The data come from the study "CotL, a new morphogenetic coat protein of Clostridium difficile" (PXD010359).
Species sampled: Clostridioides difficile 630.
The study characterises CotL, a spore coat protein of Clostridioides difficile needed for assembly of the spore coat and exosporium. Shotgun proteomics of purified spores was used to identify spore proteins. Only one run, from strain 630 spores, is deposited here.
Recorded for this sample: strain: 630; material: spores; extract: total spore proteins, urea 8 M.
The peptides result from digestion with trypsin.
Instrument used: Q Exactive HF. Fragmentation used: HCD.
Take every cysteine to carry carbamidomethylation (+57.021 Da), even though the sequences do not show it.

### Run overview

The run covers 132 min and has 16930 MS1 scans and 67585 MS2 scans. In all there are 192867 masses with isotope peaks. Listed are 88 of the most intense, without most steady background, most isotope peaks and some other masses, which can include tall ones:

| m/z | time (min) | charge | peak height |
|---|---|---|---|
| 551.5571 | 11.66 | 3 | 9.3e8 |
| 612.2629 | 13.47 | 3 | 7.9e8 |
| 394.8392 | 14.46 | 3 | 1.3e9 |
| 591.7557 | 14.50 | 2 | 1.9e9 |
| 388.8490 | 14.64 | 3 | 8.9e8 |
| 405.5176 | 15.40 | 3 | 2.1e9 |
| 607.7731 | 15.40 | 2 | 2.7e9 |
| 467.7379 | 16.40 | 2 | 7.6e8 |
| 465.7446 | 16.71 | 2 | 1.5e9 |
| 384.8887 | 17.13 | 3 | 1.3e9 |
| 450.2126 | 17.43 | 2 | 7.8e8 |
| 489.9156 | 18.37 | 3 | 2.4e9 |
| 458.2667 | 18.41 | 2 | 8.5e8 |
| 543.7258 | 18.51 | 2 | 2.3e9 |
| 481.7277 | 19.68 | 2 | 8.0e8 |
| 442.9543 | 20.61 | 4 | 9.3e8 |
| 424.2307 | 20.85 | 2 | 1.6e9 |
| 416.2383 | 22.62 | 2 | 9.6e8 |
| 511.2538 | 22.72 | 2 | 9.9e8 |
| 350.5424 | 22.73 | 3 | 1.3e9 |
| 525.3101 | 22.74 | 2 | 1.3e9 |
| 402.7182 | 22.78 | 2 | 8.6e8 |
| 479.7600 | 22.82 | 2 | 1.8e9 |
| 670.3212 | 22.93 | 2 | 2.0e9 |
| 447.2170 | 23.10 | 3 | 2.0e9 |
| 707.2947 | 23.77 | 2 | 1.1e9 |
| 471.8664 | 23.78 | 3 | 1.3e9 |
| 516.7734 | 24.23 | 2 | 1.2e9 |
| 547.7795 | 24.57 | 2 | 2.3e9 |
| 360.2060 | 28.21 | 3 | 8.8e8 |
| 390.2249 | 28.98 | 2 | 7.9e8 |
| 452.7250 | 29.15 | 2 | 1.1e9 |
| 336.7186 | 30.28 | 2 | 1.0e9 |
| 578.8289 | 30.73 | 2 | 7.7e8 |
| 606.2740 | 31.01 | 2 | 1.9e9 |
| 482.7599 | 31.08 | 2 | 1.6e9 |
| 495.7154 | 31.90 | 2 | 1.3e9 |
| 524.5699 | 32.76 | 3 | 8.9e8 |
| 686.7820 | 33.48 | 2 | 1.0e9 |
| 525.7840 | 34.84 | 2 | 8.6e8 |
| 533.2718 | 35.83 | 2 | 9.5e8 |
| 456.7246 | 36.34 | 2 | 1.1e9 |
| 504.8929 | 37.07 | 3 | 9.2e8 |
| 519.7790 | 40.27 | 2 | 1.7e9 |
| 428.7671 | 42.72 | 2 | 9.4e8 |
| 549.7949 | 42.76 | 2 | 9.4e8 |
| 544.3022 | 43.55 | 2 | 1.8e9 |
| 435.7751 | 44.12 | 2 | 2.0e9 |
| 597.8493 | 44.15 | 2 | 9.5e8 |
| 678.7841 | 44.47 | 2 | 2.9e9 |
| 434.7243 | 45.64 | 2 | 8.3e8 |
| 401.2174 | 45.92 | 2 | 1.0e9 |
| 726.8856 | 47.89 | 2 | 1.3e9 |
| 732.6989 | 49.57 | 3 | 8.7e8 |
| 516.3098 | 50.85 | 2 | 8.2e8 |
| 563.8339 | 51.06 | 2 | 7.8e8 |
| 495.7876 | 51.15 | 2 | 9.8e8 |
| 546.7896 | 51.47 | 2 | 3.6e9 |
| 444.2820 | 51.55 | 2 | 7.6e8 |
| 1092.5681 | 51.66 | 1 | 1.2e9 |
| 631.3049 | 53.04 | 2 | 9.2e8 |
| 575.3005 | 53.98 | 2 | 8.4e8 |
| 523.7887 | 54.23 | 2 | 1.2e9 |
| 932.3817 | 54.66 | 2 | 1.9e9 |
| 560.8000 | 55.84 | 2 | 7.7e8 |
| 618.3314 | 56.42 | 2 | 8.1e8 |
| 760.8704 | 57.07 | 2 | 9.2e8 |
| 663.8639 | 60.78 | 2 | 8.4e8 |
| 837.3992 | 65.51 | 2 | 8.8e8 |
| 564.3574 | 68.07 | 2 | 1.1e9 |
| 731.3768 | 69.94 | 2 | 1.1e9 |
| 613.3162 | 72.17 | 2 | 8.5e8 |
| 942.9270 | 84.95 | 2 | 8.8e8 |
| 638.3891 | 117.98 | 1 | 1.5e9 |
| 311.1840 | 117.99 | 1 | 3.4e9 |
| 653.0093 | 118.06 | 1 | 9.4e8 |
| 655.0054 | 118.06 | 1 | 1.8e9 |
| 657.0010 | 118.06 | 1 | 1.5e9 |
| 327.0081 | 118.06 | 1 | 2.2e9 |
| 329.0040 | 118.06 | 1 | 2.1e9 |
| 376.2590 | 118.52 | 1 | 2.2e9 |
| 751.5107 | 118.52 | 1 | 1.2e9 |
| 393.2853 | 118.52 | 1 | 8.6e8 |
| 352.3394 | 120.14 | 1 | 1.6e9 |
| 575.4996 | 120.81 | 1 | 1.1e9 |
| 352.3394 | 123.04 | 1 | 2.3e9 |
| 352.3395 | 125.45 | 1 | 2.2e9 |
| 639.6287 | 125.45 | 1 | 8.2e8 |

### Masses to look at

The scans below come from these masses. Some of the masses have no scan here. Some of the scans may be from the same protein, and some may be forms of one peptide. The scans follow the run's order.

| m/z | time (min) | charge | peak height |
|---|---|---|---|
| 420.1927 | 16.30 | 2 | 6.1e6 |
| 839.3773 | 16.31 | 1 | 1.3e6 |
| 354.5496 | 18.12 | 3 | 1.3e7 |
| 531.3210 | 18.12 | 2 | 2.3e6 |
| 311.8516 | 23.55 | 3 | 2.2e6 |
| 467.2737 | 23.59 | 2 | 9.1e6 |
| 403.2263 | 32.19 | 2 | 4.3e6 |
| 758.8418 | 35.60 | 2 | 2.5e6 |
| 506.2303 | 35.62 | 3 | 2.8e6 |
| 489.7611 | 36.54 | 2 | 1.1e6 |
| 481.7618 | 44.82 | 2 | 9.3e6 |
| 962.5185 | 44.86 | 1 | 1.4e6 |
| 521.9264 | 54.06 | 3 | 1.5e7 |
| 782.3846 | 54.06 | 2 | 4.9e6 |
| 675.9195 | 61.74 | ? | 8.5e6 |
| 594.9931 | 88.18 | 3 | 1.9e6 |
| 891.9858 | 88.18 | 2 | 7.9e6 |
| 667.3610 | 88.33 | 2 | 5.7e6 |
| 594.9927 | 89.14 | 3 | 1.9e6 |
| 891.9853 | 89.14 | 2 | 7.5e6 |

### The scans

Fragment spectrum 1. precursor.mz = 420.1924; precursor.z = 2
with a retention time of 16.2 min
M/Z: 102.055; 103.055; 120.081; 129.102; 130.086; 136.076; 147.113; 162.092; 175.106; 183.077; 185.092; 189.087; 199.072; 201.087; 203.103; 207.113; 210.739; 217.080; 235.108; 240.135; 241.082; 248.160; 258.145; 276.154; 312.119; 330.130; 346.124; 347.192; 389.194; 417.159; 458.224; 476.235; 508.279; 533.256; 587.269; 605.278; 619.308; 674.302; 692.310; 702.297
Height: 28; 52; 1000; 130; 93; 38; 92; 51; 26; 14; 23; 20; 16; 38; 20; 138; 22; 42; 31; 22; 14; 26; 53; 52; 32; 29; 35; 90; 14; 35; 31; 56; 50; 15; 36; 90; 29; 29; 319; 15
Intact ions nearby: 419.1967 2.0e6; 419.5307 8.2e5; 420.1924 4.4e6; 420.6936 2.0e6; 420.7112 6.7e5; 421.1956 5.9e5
What each peak is:
y1: 147.113
y2: 276.154
y3: 347.192
y4: 476.235
y5: 605.278
y6: 692.310
b2: 235.108
y1-H2O: 129.102
y1-NH3: 130.086
y2-H2O: 258.145
y4-H2O: 458.224
y5-H2O: 587.269
y6-H2O: 674.302
a2: 207.113
EA-H2O internal: 183.077
SE-CO internal: 189.087
SE-H2O internal: 199.072
EA internal: 201.087
SE internal: 217.080
EEA-H2O internal: 312.119
EEA internal: 330.130
SEE internal: 346.124
SEEA internal: 417.159
immonium E: 102.055
immonium F: 120.081
Top hit: FSEEAEK (prob. 99%)
From: Phosphoribosylformylglycinamidine synthase (purL, Q18CW3)

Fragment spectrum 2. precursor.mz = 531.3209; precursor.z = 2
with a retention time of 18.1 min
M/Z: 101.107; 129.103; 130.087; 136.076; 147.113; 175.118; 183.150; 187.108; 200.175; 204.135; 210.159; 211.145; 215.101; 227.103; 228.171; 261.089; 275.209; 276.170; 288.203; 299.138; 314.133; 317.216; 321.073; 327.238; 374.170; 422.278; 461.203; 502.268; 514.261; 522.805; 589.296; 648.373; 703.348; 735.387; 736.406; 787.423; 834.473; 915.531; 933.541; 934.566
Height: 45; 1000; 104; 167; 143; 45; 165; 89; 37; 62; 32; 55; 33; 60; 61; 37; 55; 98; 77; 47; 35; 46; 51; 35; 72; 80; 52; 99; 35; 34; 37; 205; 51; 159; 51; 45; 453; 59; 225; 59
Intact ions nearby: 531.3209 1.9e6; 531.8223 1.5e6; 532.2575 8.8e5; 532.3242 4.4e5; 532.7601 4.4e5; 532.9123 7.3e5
What each peak is:
y1: 147.113
y2: 275.209
y3: 422.278
y5: 648.373
y7: 834.473
y8: 933.541
b2: 228.171
b3: 327.238
b8: 915.531
y1-H2O: 129.103
y1-NH3: 130.087
b2-H2O: 210.159
b2-NH3: 211.145
a1: 101.107
a2: 200.175
precursor-NH3 2+: 522.805
SPE internal: 314.133
PEF internal: 374.170
SPEF internal: 461.203
PEFK internal: 502.268
Top hit: KVVSPEFKK (prob. 99%)
From: Phosphoribosylformylglycinamidine synthase (purL, Q18CW3)

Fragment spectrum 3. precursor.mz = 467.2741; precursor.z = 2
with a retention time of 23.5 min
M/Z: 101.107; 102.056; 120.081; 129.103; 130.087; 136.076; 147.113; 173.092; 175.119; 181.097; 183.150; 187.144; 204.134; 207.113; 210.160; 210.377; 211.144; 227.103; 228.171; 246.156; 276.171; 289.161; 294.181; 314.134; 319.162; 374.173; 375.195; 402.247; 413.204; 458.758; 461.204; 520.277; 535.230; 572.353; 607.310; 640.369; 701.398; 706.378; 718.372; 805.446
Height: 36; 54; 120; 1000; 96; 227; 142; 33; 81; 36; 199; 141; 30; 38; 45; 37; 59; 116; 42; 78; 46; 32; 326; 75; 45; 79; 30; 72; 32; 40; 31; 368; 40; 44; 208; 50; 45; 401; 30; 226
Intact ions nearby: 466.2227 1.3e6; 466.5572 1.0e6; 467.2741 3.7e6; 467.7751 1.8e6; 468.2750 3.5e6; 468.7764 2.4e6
Compared with scan 2, this peptide measures about 128.09 Da lighter. Shared peaks include that scan's b2 and y1. Shifted by that mass: scan 2's y3 to 294.181 (y2 here), y5 to 520.277 (y4 here), y7 to 706.378 (y6 here), y8 to 805.446 (y7 here).
What each peak is:
y1: 147.113
y2: 294.181
y4: 520.277
y5: 607.310
y6: 706.378
y7: 805.446
b2: 228.171
b6: 640.369
y1-H2O: 129.103
y1-NH3: 130.087
y2-H2O: 276.171
b2-H2O: 210.160
b2-NH3: 211.144
a1: 101.107
precursor-NH3 2+: 458.758
PE internal: 227.103
SPE internal: 314.134
PEF internal: 374.173
VSPE internal: 413.204
SPEF internal: 461.204
immonium E: 102.056
immonium F: 120.081
Top hit: KVVSPEFK (prob. 99%)
From: Phosphoribosylformylglycinamidine synthase (purL, Q18CW3)

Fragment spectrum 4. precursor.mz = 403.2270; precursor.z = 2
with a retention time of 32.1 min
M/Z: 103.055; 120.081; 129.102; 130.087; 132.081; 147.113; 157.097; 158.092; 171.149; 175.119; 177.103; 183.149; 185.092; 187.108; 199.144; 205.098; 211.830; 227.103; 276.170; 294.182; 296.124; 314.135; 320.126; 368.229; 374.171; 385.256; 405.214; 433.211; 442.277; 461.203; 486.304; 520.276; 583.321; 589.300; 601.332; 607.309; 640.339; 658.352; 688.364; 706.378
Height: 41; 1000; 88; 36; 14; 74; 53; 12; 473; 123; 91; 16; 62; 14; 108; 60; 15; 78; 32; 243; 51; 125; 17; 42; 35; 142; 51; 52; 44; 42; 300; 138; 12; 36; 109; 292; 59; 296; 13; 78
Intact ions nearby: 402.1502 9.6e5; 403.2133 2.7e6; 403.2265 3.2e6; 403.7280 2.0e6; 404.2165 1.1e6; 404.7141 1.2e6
Compared with scan 3, this peptide measures about 128.09 Da lighter. The peaks in common include that scan's y1, y2, y4, y5 and y6.
What each peak is:
y1: 147.113
y2: 294.182
y4: 520.276
y5: 607.309
y6: 706.378
b2: 199.144
y1-H2O: 129.102
y1-NH3: 130.087
y2-H2O: 276.170
y3-H2O: 405.214
y5-H2O: 589.300
y6-H2O: 688.364
a2: 171.149
SP-CO internal: 157.097
SP internal: 185.092
VS internal: 187.108
PE internal: 227.103
SPE-H2O internal: 296.124
SPE internal: 314.135
PEF internal: 374.171
SPEF internal: 461.203
immonium F: 120.081
Top hit: VVSPEFK (prob. 99%)
From: Phosphoribosylformylglycinamidine synthase (purL, Q18CW3)
Apparently also in the isolation window: FGDTPIR (2+), giving y1 175.119, b2 205.098, b3 320.126, y3 385.256, y4 486.304, y5 601.332, y6 658.352

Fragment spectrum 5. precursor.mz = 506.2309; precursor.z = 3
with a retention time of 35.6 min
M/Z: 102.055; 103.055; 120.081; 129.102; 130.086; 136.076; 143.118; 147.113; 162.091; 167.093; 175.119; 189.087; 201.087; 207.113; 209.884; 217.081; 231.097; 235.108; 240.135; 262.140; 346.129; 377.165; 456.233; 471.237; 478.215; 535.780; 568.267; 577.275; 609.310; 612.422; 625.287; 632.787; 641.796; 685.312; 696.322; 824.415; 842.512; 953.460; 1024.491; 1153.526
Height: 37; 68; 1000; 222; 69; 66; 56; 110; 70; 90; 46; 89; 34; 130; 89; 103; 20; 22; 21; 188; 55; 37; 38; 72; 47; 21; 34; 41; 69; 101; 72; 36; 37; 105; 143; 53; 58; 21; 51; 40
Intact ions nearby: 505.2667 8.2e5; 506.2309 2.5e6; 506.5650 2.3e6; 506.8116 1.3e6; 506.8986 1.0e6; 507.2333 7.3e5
Relative to scan 1, this peptide measures about 677.30 Da heavier. The peaks in common include scan 1's b2 and y1. Shifted by that mass: scan 1's y2 to 953.460 (y8 here), y3 to 1024.491 (y9 here).
What each peak is:
y1: 147.113
y2: 262.140
y3: 377.165
y3 2+: 189.087
y4: 478.215
y5: 625.287
y6: 696.322
y7: 824.415
y8: 953.460
y9: 1024.491
y10 2+: 577.275
y11 2+: 641.796
y12 2+: 685.312
b2: 235.108
y1-H2O: 129.102
y1-NH3: 130.086
y4-NH3 2+: 231.097
y10-H2O 2+: 568.267
y11-H2O 2+: 632.787
a2: 207.113
EA internal: 201.087
SE internal: 217.081
immonium E: 102.055
immonium F: 120.081
Top hit: FSEEAEKAFTDDK (prob. 99%)
From: Phosphoribosylformylglycinamidine synthase (purL, Q18CW3)

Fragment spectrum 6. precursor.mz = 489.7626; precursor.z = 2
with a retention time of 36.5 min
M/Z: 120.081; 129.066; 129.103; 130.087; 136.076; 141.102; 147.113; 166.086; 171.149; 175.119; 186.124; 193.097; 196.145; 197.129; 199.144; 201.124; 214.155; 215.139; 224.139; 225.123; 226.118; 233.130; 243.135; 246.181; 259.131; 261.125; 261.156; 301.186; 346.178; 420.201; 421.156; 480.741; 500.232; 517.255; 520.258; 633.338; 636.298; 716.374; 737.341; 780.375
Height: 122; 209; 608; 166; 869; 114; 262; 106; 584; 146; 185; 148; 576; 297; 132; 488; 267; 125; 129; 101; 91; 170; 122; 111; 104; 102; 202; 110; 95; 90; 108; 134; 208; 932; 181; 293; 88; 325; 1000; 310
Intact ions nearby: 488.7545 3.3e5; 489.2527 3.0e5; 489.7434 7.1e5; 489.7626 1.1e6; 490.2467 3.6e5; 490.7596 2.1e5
What each peak is:
y1: 147.113
y2: 261.156
y4: 520.258
y5: 633.338
y6: 780.375
b2: 199.144
b3: 346.178
y1-H2O: 129.103
y1-NH3: 130.087
y6-CH4SO: 716.374
a2: 171.149
M[Oxidation]LC internal: 421.156
Top hit: VVM[Oxidation]LCVNK (prob. 90%)
From: Phosphoribosylformylglycinamidine synthase (purL, Q18CW3)

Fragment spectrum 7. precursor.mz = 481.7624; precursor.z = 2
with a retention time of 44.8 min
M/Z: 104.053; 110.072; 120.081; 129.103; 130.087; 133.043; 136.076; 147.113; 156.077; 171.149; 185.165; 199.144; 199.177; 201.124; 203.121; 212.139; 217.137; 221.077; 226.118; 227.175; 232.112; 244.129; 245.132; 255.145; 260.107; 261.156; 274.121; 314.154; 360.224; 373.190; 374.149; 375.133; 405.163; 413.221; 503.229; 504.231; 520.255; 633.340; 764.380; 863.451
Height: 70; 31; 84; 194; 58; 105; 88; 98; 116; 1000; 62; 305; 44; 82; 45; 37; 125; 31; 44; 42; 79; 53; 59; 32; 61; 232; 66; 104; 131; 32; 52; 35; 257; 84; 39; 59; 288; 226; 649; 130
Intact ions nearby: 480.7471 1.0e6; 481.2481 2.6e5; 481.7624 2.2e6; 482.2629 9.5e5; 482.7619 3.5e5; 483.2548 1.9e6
Relative to scan 6, this peptide measures about 16.00 Da lighter. Shared peaks include scan 6's b2, y1, y2, y4 and y5. Shifted by that mass: scan 6's y6 to 764.380.
What each peak is:
y1: 147.113
y2: 261.156
y3: 360.224
y4: 520.255
y5: 633.340
y6: 764.380
y7: 863.451
b2: 199.144
y1-H2O: 129.103
y1-NH3: 130.087
y2-NH3: 244.129
y4-NH3: 503.229
a2: 171.149
ML-CO internal: 217.137
CV-CO internal: 232.112
ML internal: 245.132
CV internal: 260.107
LC internal: 274.121
LCV internal: 373.190
CVN internal: 374.149
MLC internal: 405.163
VMLC internal: 504.231
immonium M: 104.053
immonium C(cam): 133.043
Top hit: VVMLCVNK (prob. 99%)
From: Phosphoribosylformylglycinamidine synthase (purL, Q18CW3)

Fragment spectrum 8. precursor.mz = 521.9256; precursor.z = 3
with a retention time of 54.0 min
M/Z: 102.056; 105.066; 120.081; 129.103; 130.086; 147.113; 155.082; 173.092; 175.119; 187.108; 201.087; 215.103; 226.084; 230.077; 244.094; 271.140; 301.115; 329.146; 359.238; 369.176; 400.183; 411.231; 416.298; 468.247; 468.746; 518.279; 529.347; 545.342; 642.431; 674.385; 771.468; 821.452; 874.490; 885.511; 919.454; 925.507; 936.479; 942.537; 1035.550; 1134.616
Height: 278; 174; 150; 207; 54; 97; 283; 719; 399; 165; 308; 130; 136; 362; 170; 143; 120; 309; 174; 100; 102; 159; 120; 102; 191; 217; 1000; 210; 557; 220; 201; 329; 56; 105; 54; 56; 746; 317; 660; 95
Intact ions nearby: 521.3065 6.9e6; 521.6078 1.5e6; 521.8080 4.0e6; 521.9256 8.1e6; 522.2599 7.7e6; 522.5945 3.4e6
What each peak is:
y1: 175.119
y3: 416.298
y4: 545.342
y5: 674.385
y6: 821.452
y6 2+: 411.231
y7: 936.479
y7 2+: 468.746
y8: 1035.550
y8 2+: 518.279
y9: 1134.616
b2: 201.087
y7-NH3: 919.454
a2: 173.092
DV-CO internal: 187.108
DV internal: 215.103
EN-H2O internal: 226.084
ND internal: 230.077
EN internal: 244.094
NDV internal: 329.146
immonium E: 102.056
immonium F: 120.081
Top hit: AENDVVDFEELKR (prob. 99%)
From: Phosphoribosylformylglycinamidine synthase (purL, Q18CW3)

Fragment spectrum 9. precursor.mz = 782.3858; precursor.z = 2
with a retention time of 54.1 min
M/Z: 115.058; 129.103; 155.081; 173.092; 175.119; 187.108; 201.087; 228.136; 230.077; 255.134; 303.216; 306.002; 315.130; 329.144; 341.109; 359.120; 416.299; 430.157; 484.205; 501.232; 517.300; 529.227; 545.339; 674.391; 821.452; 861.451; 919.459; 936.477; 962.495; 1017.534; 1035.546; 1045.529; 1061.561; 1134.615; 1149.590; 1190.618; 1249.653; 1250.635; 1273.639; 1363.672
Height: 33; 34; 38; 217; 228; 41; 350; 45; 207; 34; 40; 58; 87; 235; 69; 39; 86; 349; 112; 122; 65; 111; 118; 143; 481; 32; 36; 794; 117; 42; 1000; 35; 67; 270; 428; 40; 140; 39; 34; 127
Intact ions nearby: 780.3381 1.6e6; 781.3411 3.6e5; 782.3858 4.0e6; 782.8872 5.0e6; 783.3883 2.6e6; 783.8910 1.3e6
The same neutral mass as scan 8, in a different charge state and at about the same time. Recurring here: scan 8's y1, y3, y4, y5, y6, y7, y8 and y9.
What each peak is:
y1: 175.119
y2: 303.216
y3: 416.299
y4: 545.339
y5: 674.391
y6: 821.452
y7: 936.477
y8: 1035.546
y9: 1134.615
y10: 1249.653
y11: 1363.672
b2: 201.087
b3: 315.130
b4: 430.157
b5: 529.227
y7-NH3: 919.459
y8-H2O: 1017.534
a2: 173.092
a5: 501.232
ND internal: 230.077
NDV internal: 329.144
END-H2O internal: 341.109
END internal: 359.120
Top hit: AENDVVDFEELKR (prob. 99%)
From: Phosphoribosylformylglycinamidine synthase (purL, Q18CW3)

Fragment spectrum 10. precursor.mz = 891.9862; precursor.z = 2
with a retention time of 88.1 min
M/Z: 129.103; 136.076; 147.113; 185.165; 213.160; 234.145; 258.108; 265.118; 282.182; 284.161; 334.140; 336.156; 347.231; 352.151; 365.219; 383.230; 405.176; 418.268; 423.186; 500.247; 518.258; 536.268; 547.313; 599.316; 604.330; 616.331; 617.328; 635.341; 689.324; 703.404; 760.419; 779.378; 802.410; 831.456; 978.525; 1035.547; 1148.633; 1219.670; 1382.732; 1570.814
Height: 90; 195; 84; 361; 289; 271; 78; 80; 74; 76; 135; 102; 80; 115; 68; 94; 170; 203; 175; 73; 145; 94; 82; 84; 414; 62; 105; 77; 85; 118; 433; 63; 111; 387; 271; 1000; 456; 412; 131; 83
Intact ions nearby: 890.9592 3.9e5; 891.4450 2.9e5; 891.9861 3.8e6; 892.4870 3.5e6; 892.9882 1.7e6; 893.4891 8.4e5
What each peak is:
y1: 147.113
y2: 234.145
y3: 347.231
y4: 418.268
y5: 547.313
y6: 604.330
y7: 703.404
y8: 760.419
y9: 831.456
y10: 978.525
y11: 1035.547
y12: 1148.633
y13: 1219.670
y14: 1382.732
y16: 1570.814
b2: 213.160
b6: 635.341
y1-H2O: 129.103
b3-H2O: 282.182
b4-H2O: 383.230
b6-H2O: 617.328
a2: 185.165
GEA internal: 258.108
TY internal: 265.118
STY-H2O internal: 334.140
TYA internal: 336.156
STY internal: 352.151
STYA internal: 423.186
immonium Y: 136.076
Top hit: VLSTYALGFAGVGEAISK (prob. 99%)
From: Phosphoribosylformylglycinamidine synthase (purL, Q18CW3)

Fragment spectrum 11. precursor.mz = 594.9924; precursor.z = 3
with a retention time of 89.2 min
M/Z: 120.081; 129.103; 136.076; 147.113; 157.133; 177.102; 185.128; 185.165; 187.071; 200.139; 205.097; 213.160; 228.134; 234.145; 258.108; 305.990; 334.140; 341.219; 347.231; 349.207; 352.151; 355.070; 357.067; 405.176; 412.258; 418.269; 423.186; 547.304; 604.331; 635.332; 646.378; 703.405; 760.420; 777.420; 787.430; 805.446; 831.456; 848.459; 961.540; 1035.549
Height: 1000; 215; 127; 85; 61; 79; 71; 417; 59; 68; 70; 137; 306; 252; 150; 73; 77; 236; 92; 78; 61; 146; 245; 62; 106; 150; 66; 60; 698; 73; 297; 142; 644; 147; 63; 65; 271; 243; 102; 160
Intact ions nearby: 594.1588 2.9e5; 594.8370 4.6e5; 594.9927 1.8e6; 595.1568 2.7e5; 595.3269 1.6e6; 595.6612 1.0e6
The same neutral mass as scan 10, in a different charge state. Recurring here: scan 10's y3, y4, y5, y6, y7, y8, y9 and y11.
What each peak is:
y1: 147.113
y2: 234.145
y3: 347.231
y4: 418.269
y5: 547.304
y6: 604.331
y7: 703.405
y8: 760.420
y9: 831.456
y11: 1035.549
b2: 213.160
b8: 805.446
y1-H2O: 129.103
b8-H2O: 787.430
a2: 185.165
AL-CO internal: 157.133
GF-CO internal: 177.102
AL internal: 185.128
GE internal: 187.071
GF internal: 205.097
AGV internal: 228.134
GEA internal: 258.108
STY-H2O internal: 334.140
STY internal: 352.151
STYA internal: 423.186
immonium F: 120.081
immonium Y: 136.076
Top hit: VLSTYALGFAGVGEAISK (prob. 99%)
From: Phosphoribosylformylglycinamidine synthase (purL, Q18CW3)

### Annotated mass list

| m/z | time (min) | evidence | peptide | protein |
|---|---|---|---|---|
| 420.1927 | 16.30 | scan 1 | FSEEAEK | purL |
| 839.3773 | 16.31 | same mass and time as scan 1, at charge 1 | FSEEAEK | purL |
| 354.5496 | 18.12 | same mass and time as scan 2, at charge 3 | KVVSPEFKK | purL |
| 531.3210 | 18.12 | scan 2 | KVVSPEFKK | purL |
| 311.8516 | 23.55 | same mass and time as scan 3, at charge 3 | KVVSPEFK | purL |
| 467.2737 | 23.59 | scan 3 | KVVSPEFK | purL |
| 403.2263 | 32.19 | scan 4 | VVSPEFK | purL |
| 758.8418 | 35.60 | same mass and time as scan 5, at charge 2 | FSEEAEKAFTDDK | purL |
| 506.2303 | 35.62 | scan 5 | FSEEAEKAFTDDK | purL |
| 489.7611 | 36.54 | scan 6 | VVM[Oxidation]LCVNK | purL |
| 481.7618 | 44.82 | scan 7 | VVMLCVNK | purL |
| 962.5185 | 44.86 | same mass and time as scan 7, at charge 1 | VVMLCVNK | purL |
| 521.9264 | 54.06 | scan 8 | AENDVVDFEELKR | purL |
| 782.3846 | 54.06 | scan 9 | AENDVVDFEELKR | purL |
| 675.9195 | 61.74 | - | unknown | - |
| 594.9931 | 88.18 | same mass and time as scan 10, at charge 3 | VLSTYALGFAGVGEAISK | purL |
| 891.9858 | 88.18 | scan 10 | VLSTYALGFAGVGEAISK | purL |
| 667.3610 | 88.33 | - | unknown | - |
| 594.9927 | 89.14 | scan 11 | VLSTYALGFAGVGEAISK | purL |
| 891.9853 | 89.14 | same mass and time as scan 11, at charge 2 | VLSTYALGFAGVGEAISK | purL |

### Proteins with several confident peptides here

- Scans 1, 2, 3, 4, 5, 6, 7, 8, 9, 10 and 11: 8 peptides of Phosphoribosylformylglycinamidine synthase (purL, Q18CW3). These scans cover residues 824-832, 837-857, 871-888 and 899-911 of its 1268 residues.